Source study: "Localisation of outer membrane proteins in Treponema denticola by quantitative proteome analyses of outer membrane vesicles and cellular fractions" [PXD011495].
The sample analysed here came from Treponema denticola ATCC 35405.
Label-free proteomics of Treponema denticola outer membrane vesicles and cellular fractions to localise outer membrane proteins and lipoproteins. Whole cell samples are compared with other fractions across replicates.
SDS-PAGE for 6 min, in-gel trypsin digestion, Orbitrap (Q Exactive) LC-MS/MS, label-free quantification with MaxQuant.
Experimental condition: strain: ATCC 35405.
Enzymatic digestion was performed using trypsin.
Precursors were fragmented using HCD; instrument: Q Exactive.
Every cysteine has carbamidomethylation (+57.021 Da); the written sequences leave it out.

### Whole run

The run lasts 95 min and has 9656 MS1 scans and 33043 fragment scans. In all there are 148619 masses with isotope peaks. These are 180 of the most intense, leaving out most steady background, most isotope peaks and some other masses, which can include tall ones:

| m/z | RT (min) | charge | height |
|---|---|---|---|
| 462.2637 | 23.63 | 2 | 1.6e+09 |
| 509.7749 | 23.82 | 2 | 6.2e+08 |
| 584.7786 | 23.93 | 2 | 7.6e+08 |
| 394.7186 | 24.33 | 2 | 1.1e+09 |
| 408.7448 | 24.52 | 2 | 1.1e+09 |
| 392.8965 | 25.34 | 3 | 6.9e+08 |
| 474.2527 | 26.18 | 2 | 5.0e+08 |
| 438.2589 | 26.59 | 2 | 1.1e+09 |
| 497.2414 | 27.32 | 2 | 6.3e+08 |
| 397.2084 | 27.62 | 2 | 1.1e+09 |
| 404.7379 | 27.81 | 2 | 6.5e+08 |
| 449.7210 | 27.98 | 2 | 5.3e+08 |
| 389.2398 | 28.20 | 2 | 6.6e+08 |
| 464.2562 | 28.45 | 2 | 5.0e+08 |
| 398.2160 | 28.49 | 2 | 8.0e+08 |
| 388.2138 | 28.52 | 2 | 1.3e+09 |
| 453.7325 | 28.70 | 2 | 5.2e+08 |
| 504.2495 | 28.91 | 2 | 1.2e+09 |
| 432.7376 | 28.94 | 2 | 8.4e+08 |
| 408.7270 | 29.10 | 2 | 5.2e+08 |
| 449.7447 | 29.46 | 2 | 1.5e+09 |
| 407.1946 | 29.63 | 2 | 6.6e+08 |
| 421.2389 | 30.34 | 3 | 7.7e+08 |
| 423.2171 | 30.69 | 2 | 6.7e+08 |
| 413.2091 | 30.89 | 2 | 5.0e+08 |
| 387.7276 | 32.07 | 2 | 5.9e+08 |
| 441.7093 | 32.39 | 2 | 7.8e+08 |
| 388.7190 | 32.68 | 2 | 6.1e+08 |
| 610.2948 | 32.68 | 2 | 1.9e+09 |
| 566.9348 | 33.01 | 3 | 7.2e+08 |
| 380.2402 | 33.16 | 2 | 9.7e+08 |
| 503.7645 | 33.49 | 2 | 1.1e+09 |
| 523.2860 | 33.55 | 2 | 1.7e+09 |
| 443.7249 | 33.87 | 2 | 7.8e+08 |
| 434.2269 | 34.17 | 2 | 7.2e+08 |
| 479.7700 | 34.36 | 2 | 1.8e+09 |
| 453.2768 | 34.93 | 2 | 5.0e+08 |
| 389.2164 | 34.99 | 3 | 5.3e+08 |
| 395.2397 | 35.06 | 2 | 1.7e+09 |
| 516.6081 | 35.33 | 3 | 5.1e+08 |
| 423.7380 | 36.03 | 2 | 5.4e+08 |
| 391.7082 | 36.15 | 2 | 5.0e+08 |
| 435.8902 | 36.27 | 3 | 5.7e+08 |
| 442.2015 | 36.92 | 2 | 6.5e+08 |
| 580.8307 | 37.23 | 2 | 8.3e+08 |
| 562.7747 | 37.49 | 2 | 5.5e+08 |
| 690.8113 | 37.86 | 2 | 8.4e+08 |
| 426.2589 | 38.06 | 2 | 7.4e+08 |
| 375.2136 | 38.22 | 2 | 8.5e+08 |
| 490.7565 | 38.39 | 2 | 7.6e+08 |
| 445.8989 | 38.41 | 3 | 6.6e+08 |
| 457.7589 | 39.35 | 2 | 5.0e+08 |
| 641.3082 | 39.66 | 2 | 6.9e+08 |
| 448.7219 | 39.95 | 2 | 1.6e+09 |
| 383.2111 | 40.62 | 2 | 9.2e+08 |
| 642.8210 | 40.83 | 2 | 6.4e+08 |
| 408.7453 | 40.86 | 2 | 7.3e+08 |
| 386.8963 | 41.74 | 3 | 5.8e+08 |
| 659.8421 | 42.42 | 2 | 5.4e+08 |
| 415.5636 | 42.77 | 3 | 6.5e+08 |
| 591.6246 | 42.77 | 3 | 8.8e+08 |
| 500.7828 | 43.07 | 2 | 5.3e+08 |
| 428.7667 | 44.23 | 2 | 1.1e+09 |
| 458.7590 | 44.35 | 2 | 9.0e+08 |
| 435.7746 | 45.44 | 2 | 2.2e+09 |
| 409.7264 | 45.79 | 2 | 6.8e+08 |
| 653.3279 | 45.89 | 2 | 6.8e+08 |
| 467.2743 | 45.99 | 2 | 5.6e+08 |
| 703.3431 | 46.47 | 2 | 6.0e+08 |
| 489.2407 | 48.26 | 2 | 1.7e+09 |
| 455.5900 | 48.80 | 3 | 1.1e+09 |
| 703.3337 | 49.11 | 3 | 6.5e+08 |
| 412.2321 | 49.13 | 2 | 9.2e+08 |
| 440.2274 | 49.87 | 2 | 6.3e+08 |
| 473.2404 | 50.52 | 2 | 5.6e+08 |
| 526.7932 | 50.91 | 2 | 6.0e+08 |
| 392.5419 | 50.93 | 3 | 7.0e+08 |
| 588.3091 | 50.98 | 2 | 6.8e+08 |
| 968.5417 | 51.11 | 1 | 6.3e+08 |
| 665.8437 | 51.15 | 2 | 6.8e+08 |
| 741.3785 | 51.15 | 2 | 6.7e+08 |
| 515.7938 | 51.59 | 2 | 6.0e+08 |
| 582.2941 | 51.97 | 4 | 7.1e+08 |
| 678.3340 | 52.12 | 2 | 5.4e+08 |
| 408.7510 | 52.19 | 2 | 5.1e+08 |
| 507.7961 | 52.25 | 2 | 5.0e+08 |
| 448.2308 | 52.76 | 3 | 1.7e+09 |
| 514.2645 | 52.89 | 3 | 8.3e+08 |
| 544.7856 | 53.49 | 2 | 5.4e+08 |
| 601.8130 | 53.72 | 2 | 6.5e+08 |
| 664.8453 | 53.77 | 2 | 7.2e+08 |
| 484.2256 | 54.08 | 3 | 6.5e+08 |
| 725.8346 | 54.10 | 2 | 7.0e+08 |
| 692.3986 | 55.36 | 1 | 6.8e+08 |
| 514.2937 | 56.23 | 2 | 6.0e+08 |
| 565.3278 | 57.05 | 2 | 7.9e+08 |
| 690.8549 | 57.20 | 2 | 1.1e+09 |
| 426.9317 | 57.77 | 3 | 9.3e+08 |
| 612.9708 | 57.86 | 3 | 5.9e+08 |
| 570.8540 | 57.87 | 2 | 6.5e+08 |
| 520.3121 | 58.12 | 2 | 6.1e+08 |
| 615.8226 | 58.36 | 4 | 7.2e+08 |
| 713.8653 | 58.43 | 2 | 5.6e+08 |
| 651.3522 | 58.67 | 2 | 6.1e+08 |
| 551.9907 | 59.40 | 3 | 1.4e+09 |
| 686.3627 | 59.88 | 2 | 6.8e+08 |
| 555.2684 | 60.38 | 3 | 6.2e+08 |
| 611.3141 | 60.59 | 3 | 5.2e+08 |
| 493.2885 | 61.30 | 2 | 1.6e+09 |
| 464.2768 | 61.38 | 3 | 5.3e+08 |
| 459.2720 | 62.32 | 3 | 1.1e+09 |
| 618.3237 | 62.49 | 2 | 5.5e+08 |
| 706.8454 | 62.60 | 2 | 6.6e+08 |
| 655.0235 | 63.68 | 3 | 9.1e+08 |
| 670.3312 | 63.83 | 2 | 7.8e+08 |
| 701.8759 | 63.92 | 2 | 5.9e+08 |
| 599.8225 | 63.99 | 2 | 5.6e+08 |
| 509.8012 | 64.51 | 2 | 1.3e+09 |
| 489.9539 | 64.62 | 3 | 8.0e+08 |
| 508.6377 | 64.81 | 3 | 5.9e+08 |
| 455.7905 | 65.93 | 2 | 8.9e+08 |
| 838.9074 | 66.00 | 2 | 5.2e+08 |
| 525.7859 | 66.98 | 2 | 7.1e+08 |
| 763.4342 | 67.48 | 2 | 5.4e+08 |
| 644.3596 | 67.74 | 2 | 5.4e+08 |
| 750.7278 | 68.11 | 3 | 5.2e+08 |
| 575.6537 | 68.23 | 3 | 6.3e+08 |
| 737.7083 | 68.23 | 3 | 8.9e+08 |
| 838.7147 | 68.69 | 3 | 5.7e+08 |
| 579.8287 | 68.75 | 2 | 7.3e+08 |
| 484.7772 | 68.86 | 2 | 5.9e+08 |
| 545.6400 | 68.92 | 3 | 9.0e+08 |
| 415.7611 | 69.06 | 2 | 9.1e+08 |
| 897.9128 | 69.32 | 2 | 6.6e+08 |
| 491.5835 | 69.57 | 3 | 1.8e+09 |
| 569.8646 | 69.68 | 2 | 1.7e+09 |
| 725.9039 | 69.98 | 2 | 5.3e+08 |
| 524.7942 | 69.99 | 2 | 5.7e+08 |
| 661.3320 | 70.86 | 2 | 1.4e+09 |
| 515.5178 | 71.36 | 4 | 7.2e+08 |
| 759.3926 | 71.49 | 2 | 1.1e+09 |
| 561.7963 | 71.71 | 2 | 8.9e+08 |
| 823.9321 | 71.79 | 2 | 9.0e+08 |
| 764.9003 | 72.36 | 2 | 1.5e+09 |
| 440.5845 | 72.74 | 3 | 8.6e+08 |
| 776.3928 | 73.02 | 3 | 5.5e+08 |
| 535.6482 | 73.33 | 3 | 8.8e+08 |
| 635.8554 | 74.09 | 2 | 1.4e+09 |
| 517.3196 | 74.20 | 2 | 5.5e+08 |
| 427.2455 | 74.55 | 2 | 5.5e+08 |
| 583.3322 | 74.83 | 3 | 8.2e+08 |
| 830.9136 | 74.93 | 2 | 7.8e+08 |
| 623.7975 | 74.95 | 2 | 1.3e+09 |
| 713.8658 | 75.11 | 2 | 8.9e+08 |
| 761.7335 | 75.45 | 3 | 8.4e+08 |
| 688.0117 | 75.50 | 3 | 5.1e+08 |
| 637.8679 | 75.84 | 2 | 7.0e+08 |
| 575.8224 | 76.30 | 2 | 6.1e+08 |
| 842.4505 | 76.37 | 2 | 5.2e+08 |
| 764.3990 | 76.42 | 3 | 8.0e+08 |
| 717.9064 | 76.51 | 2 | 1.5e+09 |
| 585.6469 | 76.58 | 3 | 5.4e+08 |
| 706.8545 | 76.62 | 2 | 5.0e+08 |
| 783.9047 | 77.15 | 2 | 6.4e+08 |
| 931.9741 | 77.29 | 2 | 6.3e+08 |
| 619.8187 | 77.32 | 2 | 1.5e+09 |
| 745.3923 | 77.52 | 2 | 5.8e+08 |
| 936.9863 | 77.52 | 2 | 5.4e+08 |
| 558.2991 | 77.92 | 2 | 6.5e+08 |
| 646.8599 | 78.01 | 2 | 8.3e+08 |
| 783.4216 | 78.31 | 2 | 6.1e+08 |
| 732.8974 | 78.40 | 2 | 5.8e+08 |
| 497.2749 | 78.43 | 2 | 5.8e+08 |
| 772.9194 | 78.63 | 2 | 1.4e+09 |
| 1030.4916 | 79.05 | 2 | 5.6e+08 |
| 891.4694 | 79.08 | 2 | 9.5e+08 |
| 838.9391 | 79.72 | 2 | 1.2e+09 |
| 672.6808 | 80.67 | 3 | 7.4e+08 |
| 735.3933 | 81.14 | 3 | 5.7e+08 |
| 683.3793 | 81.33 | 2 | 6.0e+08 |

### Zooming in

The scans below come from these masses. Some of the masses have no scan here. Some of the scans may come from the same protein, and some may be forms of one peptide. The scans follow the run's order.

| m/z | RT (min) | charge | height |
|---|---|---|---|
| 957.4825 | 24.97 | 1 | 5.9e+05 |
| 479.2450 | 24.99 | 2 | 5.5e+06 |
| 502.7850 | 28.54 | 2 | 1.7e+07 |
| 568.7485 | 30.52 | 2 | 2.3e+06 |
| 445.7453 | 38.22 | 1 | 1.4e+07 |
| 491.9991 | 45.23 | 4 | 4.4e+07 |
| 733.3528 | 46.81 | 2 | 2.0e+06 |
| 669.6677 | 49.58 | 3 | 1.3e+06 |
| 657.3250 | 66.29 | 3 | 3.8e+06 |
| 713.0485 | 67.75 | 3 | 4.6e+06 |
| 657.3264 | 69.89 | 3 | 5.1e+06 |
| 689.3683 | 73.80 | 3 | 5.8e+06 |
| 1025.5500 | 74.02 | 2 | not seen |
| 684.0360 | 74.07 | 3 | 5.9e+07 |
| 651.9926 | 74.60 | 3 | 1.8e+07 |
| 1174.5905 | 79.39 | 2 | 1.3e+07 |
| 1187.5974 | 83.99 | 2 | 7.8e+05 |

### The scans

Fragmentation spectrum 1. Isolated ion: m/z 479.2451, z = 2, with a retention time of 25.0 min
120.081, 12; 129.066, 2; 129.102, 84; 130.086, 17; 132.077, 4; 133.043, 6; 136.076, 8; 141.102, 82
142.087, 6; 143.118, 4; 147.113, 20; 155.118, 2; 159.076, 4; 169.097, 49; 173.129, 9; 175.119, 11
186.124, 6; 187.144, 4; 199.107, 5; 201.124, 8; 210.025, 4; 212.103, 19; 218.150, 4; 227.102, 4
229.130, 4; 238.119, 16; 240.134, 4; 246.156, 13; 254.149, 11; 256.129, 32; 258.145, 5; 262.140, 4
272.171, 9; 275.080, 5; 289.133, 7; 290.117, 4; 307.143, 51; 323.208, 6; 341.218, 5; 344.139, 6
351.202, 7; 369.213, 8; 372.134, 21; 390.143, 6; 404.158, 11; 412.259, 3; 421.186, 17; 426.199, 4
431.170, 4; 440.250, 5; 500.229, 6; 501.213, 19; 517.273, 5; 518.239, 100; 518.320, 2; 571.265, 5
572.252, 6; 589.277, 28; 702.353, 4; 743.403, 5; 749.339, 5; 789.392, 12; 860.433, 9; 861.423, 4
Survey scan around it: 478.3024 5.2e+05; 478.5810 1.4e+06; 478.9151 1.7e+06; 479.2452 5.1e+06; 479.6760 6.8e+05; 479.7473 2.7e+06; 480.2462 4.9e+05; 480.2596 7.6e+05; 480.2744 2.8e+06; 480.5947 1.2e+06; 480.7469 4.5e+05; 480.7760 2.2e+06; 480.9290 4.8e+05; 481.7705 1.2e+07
Fragment ions:
- y4, 518.239
- y1-H2O, 129.102
- a2, 141.102
- y2, 307.143
- b2, 169.097
- b3, 256.129
- y5, 589.277
- internal-PNC, 372.134
- y1, 147.113
- internal-PN, 212.103
- y4-NH3, 501.213
- y3, 421.186
- y1-NH3, 130.086
- b3-H2O, 238.119
- y7, 789.392
- y3-NH3, 404.158
- y8, 860.433
- internal-SL-CO, 173.129
- b4, 369.213
- internal-SL, 201.124
- y2-H2O, 289.133
- b4-H2O, 351.202
- y5-NH3, 572.252
- immonium C(cam), 133.043
- y4-H2O, 500.229
- a4, 341.218
- b5, 440.250
- internal-NC, 275.080
- y2-NH3, 290.117
- internal-AS, 159.076
- a5, 412.259
Match: PASLAPNCK (0.99)

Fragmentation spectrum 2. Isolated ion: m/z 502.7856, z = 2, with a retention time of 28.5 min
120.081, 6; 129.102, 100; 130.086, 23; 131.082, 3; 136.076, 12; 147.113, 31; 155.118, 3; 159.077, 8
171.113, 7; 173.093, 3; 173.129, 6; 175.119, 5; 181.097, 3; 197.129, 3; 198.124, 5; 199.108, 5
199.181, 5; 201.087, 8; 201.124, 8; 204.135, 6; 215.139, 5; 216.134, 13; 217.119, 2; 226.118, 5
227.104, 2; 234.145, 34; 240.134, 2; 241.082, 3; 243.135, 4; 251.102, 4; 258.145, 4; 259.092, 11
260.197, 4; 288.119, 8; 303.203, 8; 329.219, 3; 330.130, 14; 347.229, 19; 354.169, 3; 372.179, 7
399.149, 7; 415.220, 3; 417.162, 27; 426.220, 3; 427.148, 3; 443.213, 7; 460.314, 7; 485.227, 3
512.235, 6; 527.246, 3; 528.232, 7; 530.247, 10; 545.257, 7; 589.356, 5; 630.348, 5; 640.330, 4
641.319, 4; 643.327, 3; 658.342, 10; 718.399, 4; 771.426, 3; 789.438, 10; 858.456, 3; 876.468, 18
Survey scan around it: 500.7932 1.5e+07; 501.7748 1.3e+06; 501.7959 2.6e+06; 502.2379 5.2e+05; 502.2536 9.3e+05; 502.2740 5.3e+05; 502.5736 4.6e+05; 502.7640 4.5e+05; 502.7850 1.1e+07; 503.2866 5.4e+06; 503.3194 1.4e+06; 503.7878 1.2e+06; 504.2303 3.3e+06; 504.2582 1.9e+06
Fragment ions:
- y1-H2O, 129.102
- y2, 234.145
- y1, 147.113
- internal-SAEE, 417.162
- y1-NH3, 130.086
- y3, 347.229
- y8, 876.468
- internal-AEE, 330.130
- b2, 216.134
- b6, 658.342
- y7, 789.438
- internal-SAE, 288.119
- y4, 460.314
- internal-EEI, 372.179
- b5-NH3, 528.232
- b5, 545.257
- internal-AEEI, 443.213
- b2-NH3, 199.108
- b2-H2O, 198.124
- a6, 630.348
- y5, 589.356
- b6-NH3, 641.319
- b6-H2O, 640.330
- y6, 718.399
- b7, 771.426
- b5-H2O, 527.246
- b8, 858.456
- internal-EEI-H2O, 354.169
- y3-H2O, 329.219
- y2-NH3, 217.119
Match: KSAEEILSK (0.99)

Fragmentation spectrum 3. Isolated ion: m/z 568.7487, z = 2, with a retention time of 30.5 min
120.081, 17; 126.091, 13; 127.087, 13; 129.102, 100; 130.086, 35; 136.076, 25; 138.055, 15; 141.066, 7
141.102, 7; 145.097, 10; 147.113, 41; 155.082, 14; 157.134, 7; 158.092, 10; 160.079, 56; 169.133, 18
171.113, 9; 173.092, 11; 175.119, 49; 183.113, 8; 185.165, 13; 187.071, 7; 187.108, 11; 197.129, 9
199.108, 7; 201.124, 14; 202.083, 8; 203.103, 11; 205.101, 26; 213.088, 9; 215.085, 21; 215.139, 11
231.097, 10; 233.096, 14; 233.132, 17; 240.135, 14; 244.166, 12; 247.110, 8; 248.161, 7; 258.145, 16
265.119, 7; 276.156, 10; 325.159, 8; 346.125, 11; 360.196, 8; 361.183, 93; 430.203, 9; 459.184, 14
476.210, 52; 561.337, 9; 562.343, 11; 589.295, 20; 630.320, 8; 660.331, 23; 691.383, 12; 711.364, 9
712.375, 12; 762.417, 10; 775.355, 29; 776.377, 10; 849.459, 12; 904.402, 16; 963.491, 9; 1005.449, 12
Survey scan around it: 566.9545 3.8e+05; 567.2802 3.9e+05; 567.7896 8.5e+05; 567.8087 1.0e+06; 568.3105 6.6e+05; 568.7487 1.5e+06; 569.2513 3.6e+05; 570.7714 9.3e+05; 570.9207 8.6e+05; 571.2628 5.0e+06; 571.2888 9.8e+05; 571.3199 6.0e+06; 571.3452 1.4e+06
Fragment ions:
- y3, 361.183
- y4, 476.210
- y1, 175.119
- y7, 775.355
- a2, 205.101
- y6, 660.331
- b2-H2O, 215.085
- y5, 589.295
- y8, 904.402
- b2, 233.096
- y4-NH3, 459.184
- y9, 1005.449
- internal-TED, 346.125
- y1-NH3, 158.092
Match: MTEDAIDGER (0.99)

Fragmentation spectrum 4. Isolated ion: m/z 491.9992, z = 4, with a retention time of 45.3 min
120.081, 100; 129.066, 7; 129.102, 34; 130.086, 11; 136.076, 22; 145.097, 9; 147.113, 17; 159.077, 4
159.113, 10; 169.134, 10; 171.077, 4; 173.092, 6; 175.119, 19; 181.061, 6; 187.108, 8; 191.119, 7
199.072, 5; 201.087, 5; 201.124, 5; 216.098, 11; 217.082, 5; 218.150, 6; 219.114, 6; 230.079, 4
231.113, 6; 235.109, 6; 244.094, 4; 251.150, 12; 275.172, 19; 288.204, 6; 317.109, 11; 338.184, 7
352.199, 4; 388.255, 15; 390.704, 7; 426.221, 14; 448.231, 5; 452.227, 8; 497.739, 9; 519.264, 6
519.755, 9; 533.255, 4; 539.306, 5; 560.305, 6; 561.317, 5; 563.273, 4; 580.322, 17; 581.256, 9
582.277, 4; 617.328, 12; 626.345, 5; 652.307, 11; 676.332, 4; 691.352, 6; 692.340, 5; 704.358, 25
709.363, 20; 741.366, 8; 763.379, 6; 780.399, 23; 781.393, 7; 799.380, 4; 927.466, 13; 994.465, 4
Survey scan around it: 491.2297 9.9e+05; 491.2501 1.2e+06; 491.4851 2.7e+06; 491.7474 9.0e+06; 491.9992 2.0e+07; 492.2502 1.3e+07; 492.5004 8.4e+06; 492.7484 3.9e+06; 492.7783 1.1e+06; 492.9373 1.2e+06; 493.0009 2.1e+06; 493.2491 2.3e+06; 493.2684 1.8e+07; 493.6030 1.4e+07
Fragment ions:
- immonium F, 120.081
- b2 2+, 129.102
- y8, 704.358
- y3, 275.172
- y1, 147.113
- y4, 388.255
- y7, 617.328
- y1-NH3, 130.086
- internal-SGGD, 317.109
- b8 2+, 497.739
- y6, 560.305
- y2, 218.150
- y2-NH3, 201.124
- b9 2+, 533.255
- internal-GGD, 230.079
- b8, 994.465
Match: KKECFSVDAPVSGGDIGAK (0.99)

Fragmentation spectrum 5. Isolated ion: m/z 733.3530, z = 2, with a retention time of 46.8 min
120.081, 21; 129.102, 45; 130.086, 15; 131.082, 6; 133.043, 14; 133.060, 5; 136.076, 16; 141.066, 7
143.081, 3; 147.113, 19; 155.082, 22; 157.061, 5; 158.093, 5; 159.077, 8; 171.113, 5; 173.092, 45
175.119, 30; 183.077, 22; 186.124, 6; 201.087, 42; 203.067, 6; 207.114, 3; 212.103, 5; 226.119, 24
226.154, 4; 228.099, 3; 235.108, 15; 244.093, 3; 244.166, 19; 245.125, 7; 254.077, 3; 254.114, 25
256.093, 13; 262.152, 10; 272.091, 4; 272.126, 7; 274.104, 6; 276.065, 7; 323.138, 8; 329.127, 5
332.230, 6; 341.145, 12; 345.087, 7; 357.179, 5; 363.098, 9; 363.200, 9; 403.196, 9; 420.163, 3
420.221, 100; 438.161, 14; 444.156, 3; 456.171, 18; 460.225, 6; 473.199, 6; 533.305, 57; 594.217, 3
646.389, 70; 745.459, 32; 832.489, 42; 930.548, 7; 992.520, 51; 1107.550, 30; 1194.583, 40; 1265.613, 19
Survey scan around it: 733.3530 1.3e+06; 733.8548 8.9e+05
Fragment ions:
- y4, 420.221
- y6, 646.389
- y5, 533.305
- y9, 992.520
- a2, 173.092
- y8, 832.489
- b2, 201.087
- y11, 1194.583
- y7, 745.459
- y1, 175.119
- y10, 1107.550
- b3-H2O, 254.114
- b2-H2O, 183.077
- y12, 1265.613
- b5-H2O, 456.171
- immonium C(cam), 133.043
- internal-ASD-H2O, 256.093
- b4-H2O, 341.145
- y2, 262.152
- y4-NH3, 403.196
- y3, 363.200
- internal-SDC, 363.098
- internal-AS, 159.077
- internal-DC, 276.065
- b3, 272.126
- internal-SDC-H2O, 345.087
- internal-AS-H2O, 141.066
- y2-NH3, 245.125
- internal-SD, 203.067
- internal-AS-CO, 131.082
- internal-ASD, 274.104
- internal-CSVL, 460.225
- internal-IG, 171.113
- y1-NH3, 158.093
- internal-AA, 143.081
Match: EAASDCSVLIGTSR (0.99)

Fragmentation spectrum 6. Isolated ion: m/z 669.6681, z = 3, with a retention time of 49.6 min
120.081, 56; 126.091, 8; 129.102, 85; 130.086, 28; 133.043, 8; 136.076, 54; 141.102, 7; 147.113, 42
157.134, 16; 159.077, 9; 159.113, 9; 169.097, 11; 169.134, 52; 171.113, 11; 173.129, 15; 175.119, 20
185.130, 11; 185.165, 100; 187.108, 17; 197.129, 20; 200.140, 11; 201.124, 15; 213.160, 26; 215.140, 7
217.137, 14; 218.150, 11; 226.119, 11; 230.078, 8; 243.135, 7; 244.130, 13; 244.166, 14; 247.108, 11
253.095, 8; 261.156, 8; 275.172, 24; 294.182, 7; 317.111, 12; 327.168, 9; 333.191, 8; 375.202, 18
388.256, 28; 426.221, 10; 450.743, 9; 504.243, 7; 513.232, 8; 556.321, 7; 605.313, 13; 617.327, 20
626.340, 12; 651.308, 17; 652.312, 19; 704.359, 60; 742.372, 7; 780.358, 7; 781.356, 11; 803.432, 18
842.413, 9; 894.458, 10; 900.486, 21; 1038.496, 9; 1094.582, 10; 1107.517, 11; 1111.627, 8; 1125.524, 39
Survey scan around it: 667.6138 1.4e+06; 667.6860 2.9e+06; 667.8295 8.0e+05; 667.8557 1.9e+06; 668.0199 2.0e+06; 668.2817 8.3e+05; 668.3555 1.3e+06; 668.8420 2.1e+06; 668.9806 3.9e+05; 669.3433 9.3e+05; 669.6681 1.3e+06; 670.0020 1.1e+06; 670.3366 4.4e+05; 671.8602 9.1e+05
Fragment ions: nothing assigned
Match: no peptide assigned

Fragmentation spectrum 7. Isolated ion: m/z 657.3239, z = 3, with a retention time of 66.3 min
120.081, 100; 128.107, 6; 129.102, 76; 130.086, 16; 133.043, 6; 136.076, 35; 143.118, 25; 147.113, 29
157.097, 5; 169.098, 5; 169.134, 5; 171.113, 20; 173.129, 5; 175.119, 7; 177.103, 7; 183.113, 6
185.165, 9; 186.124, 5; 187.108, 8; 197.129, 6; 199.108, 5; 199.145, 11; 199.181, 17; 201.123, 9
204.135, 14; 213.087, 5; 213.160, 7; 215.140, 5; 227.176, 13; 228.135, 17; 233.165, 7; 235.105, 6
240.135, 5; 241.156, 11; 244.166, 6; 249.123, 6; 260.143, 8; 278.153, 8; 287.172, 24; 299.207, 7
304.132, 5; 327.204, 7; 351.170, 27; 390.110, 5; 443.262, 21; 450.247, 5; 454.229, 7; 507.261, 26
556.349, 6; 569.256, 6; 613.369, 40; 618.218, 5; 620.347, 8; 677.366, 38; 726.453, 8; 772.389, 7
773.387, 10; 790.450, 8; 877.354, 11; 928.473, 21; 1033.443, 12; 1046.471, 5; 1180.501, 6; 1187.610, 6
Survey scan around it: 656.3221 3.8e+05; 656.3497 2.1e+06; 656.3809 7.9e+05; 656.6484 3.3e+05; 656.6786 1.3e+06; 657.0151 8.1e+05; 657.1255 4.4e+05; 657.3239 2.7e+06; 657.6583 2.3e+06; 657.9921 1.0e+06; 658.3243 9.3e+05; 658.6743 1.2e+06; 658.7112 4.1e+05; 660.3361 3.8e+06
Fragment ions:
- immonium F, 120.081
- y1-H2O, 129.102
- y7-CH4SO, 613.369
- y7, 677.366
- y1, 147.113
- y3, 351.170
- y5, 507.261
- y3-CH4SO, 287.172
- y5-CH4SO, 443.262
- internal-GLG, 228.135
- y1-NH3, 130.086
- y2, 204.135
- b9, 1033.443
- b7, 877.354
- b2, 260.143
- y8, 790.450
- y8-CH4SO, 726.453
- y6, 620.347
- y2-NH3, 187.108
- internal-GLGV, 327.204
- y6-CH4SO, 556.349
- b10, 1180.501
- immonium C(cam), 133.043
- internal-NCD, 390.110
- y2-H2O, 186.124
- internal-GVM(ox), 304.132
Match: MKVENCDVGFIGLGVM(ox)GK (0.99)

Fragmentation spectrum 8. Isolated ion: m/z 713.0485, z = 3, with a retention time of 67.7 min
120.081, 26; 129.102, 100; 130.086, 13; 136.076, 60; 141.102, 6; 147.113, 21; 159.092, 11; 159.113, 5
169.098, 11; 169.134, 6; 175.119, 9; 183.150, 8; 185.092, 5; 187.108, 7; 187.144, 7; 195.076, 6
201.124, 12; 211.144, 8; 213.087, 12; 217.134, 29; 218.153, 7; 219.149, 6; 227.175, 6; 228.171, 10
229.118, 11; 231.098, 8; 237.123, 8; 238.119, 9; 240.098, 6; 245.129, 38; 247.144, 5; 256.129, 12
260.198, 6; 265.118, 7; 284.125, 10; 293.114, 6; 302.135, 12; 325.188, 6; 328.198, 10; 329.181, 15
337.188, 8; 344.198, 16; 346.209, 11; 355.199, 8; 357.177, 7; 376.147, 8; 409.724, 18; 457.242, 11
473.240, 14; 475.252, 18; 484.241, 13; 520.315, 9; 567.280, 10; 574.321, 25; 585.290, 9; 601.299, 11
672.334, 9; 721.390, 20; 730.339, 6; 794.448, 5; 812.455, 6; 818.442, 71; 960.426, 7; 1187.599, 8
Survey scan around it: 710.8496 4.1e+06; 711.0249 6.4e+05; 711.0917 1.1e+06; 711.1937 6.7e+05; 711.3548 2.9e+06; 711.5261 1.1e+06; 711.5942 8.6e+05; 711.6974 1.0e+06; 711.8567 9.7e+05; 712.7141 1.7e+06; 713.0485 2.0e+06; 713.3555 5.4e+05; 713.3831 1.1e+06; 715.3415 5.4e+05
Fragment ions: nothing assigned
Match: no reliable match

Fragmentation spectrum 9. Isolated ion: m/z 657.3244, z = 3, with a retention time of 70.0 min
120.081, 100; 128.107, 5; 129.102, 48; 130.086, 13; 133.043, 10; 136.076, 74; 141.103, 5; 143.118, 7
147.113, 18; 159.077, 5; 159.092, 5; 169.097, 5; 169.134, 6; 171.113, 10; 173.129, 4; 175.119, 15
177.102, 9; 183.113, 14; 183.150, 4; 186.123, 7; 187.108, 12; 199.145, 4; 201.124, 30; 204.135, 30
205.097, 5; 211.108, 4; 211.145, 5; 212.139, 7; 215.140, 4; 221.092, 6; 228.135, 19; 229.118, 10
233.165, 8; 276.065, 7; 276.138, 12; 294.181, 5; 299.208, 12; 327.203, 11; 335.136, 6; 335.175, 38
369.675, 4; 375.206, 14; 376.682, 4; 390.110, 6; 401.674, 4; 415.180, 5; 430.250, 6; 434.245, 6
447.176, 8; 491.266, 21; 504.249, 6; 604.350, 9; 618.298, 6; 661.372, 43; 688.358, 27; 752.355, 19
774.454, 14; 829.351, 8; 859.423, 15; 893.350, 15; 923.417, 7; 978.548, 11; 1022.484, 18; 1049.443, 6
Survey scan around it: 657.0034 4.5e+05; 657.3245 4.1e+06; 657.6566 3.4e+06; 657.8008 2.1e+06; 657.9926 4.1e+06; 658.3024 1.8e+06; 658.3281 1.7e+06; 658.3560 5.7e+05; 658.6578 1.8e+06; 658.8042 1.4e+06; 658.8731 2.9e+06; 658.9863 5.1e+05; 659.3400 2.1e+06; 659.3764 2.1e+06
Fragment ions:
- immonium F, 120.081
- y1-H2O, 129.102
- y7, 661.372
- y3, 335.175
- internal-VE-CO, 201.124
- y2, 204.135
- y5, 491.266
- internal-GLG, 228.135
- y1, 147.113
- b7, 893.350
- y8, 774.454
- b3, 375.206
- y1-NH3, 130.086
- y2-NH3, 187.108
- b2, 276.138
- y10, 978.548
- internal-GLGV, 327.203
- internal-VE, 229.118
- immonium C(cam), 133.043
- internal-IG, 171.113
- internal-GF-CO, 177.102
- y6, 604.350
- b7-CH4SO, 829.351
- b7 2+, 447.176
- y2-H2O, 186.123
- b2-CH4SO, 212.139
- internal-IG-CO, 143.118
- internal-CD, 276.065
- y4, 434.245
- b9, 1049.443
- internal-NCD, 390.110
- b5, 618.298
- b4, 504.249
- internal-GF, 205.097
- internal-VE-H2O, 211.108
Match: M(ox)KVENCDVGFIGLGVMGK (0.99)

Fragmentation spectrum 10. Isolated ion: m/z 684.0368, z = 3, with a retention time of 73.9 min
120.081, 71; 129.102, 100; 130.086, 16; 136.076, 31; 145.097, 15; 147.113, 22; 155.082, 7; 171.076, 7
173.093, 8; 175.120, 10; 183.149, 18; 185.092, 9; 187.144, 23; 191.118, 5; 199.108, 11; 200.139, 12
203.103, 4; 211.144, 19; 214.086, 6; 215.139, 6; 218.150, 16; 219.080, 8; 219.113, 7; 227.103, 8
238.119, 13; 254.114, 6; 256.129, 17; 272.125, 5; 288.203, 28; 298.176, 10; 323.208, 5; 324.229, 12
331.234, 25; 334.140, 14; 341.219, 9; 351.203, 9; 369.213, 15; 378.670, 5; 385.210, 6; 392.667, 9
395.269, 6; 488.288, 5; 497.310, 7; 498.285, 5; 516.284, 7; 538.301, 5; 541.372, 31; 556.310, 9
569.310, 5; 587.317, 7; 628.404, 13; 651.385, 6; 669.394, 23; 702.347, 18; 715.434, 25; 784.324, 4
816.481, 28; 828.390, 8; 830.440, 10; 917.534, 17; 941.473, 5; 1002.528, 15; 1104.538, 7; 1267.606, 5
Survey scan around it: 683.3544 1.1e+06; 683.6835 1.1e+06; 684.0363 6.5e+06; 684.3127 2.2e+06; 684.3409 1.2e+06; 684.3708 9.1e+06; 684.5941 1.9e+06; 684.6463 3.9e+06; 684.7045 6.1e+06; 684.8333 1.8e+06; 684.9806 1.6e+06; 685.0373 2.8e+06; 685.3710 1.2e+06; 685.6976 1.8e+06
Fragment ions:
- y1-H2O, 129.102
- immonium F, 120.081
- y5, 541.372
- y8, 816.481
- y3, 331.234
- y7, 715.434
- b7, 669.394
- internal-TI-CO, 187.144
- y1, 147.113
- internal-PI, 211.144
- internal-PI-CO, 183.149
- y9, 917.534
- internal-PGT, 256.129
- y2, 218.150
- y1-NH3, 130.086
- internal-PGTI, 369.213
- a2, 145.097
- b10, 1002.528
- internal-FAD, 334.140
- y6, 628.404
- internal-PGT-H2O, 238.119
- internal-PIL, 324.229
- y2-H2O, 200.139
- internal-SPI, 298.176
- internal-SP, 185.092
- b6, 556.310
- b2, 173.093
- internal-PGTIF, 516.284
- internal-FA, 219.113
- b2-H2O, 155.082
- internal-PGTIFA, 587.317
- internal-PILA, 395.269
- internal-SSPI, 385.210
- b7-H2O, 651.385
- internal-SSP-H2O, 254.114
- internal-TI, 215.139
- b6-H2O, 538.301
- internal-SSP, 272.125
- internal-FA-CO, 191.118
- internal-TT, 203.103
Match: TAKPGTIFADMTTSSPILAK (0.99)

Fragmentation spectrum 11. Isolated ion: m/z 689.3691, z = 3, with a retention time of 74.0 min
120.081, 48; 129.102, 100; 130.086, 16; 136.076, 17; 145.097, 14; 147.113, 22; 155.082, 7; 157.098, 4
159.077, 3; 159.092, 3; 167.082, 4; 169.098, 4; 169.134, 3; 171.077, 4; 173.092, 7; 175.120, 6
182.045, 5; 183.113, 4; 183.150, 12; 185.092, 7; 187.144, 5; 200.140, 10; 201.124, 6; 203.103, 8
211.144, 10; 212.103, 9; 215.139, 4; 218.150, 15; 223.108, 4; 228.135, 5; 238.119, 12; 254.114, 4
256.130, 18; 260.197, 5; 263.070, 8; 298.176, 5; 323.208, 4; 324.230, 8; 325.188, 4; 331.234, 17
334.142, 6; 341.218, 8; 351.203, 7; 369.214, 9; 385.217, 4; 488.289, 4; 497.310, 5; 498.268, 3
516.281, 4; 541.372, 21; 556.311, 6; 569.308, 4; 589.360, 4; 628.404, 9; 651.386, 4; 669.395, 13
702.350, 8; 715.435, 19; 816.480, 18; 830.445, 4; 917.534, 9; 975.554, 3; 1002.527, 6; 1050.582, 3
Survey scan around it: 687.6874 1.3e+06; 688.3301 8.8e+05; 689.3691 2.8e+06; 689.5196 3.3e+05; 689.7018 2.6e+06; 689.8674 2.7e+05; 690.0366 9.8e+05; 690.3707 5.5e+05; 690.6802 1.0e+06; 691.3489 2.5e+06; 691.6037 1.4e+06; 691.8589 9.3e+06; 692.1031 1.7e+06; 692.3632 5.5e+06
Against scan 10, this peptide measures about 16.00 Da heavier. The peaks in common include that scan's y1, y2, y3, y5, y6, y7, y8 and y9.
Fragment ions:
- y1-H2O, 129.102
- immonium F, 120.081
- y1, 147.113
- y5, 541.372
- y7, 715.435
- y8, 816.480
- internal-PGT, 256.130
- y3, 331.234
- y1-NH3, 130.086
- y2, 218.150
- a2, 145.097
- b7, 669.395
- internal-PI-CO, 183.150
- internal-PGT-H2O, 238.119
- internal-PI, 211.144
- y2-H2O, 200.140
- internal-PGTI, 369.214
- y6, 628.404
- y9, 917.534
- internal-PIL, 324.230
- internal-TT, 203.103
- internal-DM(ox), 263.070
- b2-H2O, 155.082
- b2, 173.092
- internal-SP, 185.092
- b6, 556.311
- y2-NH3, 201.124
- b10, 1002.527
- internal-FAD, 334.142
- internal-TI-CO, 187.144
- internal-SPI, 298.176
- b5 2+, 228.135
- internal-PGTIF, 516.281
- internal-TI, 215.139
- b7-H2O, 651.386
- internal-SP-CO, 157.098
- internal-SP-H2O, 167.082
- internal-GT, 159.077
Match: TAKPGTIFADM(ox)TTSSPILAK (0.99)

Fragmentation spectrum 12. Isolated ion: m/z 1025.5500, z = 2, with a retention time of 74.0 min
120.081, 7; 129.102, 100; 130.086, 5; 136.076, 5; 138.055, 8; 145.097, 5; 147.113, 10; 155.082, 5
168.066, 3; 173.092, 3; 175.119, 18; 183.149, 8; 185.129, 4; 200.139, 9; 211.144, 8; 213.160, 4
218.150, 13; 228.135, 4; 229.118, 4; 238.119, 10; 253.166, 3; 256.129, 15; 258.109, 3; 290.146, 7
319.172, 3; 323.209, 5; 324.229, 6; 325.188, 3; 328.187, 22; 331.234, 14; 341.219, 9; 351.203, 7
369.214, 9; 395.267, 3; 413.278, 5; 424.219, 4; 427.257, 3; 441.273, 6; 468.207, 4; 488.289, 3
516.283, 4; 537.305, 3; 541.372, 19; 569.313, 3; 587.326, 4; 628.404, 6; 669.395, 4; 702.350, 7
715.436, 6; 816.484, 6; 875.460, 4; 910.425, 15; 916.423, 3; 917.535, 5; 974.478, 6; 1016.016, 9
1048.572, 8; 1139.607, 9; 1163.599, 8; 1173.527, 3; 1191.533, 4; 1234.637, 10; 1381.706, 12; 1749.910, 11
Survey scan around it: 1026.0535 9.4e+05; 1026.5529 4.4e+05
Same neutral mass as scan 10, in a different charge state and at about the same time. Recurring here: scan 10's y1, y2, y3, y5, y6, y7, y8 and y9.
Fragment ions:
- y1-H2O, 129.102
- y5, 541.372
- internal-PGT, 256.129
- y3, 331.234
- y2, 218.150
- y13, 1381.706
- y17, 1749.910
- y1, 147.113
- internal-PGT-H2O, 238.119
- y2-H2O, 200.139
- internal-PGTI, 369.214
- y11, 1163.599
- y10, 1048.572
- immonium F, 120.081
- internal-PIL, 324.229
- y8, 816.484
- y7, 715.436
- y6, 628.404
- b2-H2O, 155.082
- y1-NH3, 130.086
- y9, 917.535
- a2, 145.097
- y17 2+, 875.460
- internal-PGTIF, 516.283
- b7, 669.395
- internal-PILA, 395.267
- b2, 173.092
Match: TAKPGTIFADMTTSSPILAK (0.99)

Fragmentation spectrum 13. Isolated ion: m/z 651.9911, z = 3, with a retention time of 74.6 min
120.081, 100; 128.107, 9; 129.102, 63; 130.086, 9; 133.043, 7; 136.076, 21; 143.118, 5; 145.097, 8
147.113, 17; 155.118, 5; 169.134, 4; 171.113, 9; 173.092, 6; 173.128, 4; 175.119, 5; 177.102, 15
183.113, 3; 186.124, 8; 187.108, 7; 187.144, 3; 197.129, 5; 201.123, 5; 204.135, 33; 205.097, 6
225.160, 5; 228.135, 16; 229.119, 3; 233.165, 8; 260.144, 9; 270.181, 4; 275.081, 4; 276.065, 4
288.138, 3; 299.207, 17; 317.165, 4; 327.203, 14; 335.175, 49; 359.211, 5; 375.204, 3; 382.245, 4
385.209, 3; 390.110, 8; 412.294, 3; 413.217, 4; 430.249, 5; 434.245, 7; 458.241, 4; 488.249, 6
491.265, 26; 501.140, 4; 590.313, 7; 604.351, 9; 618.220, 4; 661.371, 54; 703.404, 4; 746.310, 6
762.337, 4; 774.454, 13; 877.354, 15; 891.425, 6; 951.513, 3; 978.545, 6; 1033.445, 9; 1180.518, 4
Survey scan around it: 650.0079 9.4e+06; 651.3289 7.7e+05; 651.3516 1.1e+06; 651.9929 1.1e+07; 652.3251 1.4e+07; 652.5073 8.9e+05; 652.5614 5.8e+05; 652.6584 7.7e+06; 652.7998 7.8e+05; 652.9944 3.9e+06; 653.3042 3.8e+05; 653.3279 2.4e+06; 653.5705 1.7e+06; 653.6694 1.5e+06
Relative to scan 7, the neutral mass is about 16.00 Da lighter. The peaks in common include that scan's b2, b7, b9, b10, y1 and y2. Moved by the same mass: scan 7's y3 to 335.175, y5 to 491.265, y6 to 604.351, y7 to 661.371, y8 to 774.454.
Fragment ions:
- immonium F, 120.081
- y1-H2O, 129.102
- y7, 661.371
- y3, 335.175
- y2, 204.135
- y5, 491.265
- y1, 147.113
- internal-GLG, 228.135
- internal-GF-CO, 177.102
- b7, 877.354
- internal-GLGV, 327.203
- y8, 774.454
- y6, 604.351
- b2, 260.144
- b9, 1033.445
- internal-IG, 171.113
- y1-NH3, 130.086
- y2-H2O, 186.124
- internal-NCD, 390.110
- y4, 434.245
- immonium C(cam), 133.043
- y2-NH3, 187.108
- y10, 978.545
- internal-GF, 205.097
- b4, 488.249
- internal-VE-CO, 201.123
- internal-IG-CO, 143.118
- b3, 359.211
- internal-CD, 276.065
- internal-LGV, 270.181
- internal-NC, 275.081
- b10, 1180.518
- y3-H2O, 317.165
- internal-GVM, 288.138
- internal-GFIG, 375.204
- internal-VE, 229.119
Match: MKVENCDVGFIGLGVMGK (0.99)

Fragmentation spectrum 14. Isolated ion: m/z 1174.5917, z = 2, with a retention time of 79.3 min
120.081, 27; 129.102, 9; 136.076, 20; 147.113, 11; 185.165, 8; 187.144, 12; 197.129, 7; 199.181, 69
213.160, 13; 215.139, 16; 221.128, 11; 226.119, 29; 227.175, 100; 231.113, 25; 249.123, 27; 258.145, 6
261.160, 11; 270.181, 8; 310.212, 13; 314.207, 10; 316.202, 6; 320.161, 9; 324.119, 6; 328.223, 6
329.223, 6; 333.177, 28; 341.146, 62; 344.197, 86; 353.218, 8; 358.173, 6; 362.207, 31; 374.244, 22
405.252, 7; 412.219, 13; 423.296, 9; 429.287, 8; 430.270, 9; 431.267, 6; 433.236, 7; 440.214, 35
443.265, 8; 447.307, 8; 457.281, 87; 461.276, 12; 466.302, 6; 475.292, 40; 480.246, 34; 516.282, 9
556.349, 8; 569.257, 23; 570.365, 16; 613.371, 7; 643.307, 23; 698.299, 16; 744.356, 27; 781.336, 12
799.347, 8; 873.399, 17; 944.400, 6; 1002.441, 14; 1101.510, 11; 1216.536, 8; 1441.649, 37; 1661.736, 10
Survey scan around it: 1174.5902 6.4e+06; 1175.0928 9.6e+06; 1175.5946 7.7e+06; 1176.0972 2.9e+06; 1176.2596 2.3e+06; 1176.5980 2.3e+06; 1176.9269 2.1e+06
Fragment ions:
- b2, 227.175
- b4-H2O, 457.281
- internal-IFT-H2O, 344.197
- a2, 199.181
- internal-PQD, 341.146
- b4, 475.292
- y12, 1441.649
- internal-PQDV, 440.214
- y4, 480.246
- internal-IFT, 362.207
- internal-PQ, 226.119
- y3, 333.177
- internal-FT, 249.123
- immonium F, 120.081
- y6, 744.356
- internal-FT-H2O, 231.113
- internal-PQDVE, 569.257
- y5, 643.307
- b3, 374.244
- immonium Y, 136.076
- y7, 873.399
- b5-H2O, 570.365
- internal-PQDVEE, 698.299
- internal-TI, 215.139
- y8, 1002.441
- internal-IV, 213.160
- internal-FTIV, 461.276
- internal-TI-CO, 187.144
- y9, 1101.510
- y1, 147.113
- internal-FT-CO, 221.128
- internal-IF, 261.160
- y14, 1661.736
- internal-TIV, 314.207
- y1-H2O, 129.102
- internal-VGY, 320.161
- internal-IVG, 270.181
- internal-IV-CO, 185.165
- y10, 1216.536
- internal-TI-H2O, 197.129
- y2-H2O, 258.145
Match: IIFTIVGYPQDVEETYFGEK (0.99)

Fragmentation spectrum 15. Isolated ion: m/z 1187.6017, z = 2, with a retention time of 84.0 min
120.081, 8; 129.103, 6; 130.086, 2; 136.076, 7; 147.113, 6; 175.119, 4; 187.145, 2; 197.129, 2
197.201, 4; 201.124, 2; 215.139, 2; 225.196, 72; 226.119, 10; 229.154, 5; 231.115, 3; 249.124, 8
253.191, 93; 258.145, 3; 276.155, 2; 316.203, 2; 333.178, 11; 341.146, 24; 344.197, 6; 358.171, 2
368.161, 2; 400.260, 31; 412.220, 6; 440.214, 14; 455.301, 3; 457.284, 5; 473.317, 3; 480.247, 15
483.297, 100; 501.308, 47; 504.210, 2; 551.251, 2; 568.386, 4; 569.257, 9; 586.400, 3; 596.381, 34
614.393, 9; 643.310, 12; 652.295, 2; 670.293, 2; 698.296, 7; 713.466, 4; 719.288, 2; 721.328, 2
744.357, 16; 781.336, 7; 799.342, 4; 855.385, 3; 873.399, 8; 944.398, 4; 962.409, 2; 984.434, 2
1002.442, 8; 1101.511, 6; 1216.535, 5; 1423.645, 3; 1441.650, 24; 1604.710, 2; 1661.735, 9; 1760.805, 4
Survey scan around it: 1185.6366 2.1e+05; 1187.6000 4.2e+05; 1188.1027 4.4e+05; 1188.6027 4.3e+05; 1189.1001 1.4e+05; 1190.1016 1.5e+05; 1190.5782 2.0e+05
Against scan 14, the neutral mass is about 26.02 Da heavier. Recurring here: that scan's y5, y6, y7, y8, y9, y10, y12 and y14. Moved by the same mass: that scan's b2 to 253.191, b3 to 400.260, b4 to 501.308.
Fragment ions:
- b4-H2O, 483.297
- b2, 253.191
- a2, 225.196
- b4, 501.308
- b5-H2O, 596.381
- b3, 400.260
- y12, 1441.650
- internal-PQD, 341.146
- y6, 744.357
- y4, 480.247
- internal-PQDV, 440.214
- y5, 643.310
- y3, 333.178
- internal-PQ, 226.119
- internal-PQDVE, 569.257
- b5, 614.393
- y14, 1661.735
- y8, 1002.442
- y7, 873.399
- internal-FT, 249.124
- immonium F, 120.081
- internal-PQDVEE, 698.296
- immonium Y, 136.076
- y1, 147.113
- y1-H2O, 129.103
- y9, 1101.511
- y10, 1216.535
- y15, 1760.805
- b6, 713.466
- internal-FT-H2O, 231.115
- y12-H2O, 1423.645
- a5, 586.400
- y7-H2O, 855.385
- y2-H2O, 258.145
- internal-TI, 215.139
- y13, 1604.710
- y12 2+, 721.328
- internal-TI-H2O, 197.129
- y1-NH3, 130.086
- internal-YPQD, 504.210
- y2, 276.155
- internal-YFG, 368.161
- y8-H2O, 984.434
- internal-TI-CO, 187.145
Match: (+26)-IIFTIVGYPQDVEETYFGEK (0.90)

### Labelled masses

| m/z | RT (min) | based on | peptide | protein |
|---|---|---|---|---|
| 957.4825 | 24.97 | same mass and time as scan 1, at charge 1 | PASLAPNCK | 3-hydroxyacid dehydrogenase family protein (Q73P00) |
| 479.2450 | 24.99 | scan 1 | PASLAPNCK | 3-hydroxyacid dehydrogenase family protein (Q73P00) |
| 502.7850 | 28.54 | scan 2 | KSAEEILSK | 3-hydroxyacid dehydrogenase family protein (Q73P00) |
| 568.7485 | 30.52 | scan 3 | MTEDAIDGER | - |
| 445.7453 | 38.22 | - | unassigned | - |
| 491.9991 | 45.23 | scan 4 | KKECFSVDAPVSGGDIGAK | 3-hydroxyacid dehydrogenase family protein (Q73P00) |
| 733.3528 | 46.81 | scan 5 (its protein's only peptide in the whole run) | EAASDCSVLIGTSR | RNA methyltransferase, TrmH family (Q73KY3) (rests on one peptide) |
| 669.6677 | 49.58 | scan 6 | unassigned | - |
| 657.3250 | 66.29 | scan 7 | MKVENCDVGFIGLGVM(ox)GK | 3-hydroxyacid dehydrogenase family protein (Q73P00) |
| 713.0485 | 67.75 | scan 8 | unassigned | - |
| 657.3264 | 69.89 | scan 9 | M(ox)KVENCDVGFIGLGVMGK | 3-hydroxyacid dehydrogenase family protein (Q73P00) |
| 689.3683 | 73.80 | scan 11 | TAKPGTIFADM(ox)TTSSPILAK | 3-hydroxyacid dehydrogenase family protein (Q73P00) |
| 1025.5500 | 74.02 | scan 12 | TAKPGTIFADMTTSSPILAK | 3-hydroxyacid dehydrogenase family protein (Q73P00) |
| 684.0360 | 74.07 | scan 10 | TAKPGTIFADMTTSSPILAK | 3-hydroxyacid dehydrogenase family protein (Q73P00) |
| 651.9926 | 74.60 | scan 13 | MKVENCDVGFIGLGVMGK | 3-hydroxyacid dehydrogenase family protein (Q73P00) |
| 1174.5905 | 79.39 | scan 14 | IIFTIVGYPQDVEETYFGEK | 3-hydroxyacid dehydrogenase family protein (Q73P00) |
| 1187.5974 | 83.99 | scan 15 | (+26)-IIFTIVGYPQDVEETYFGEK | 3-hydroxyacid dehydrogenase family protein (Q73P00) |

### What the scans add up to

- Scans 1, 2, 4, 7, 9, 10, 11, 12, 13, 14 and 15: 6 peptides of 3-hydroxyacid dehydrogenase family protein (TDE_1000, Q73P00). These scans cover residues 1-18, 39-47, 55-83, 88-107 and 115-133 of its 292 residues.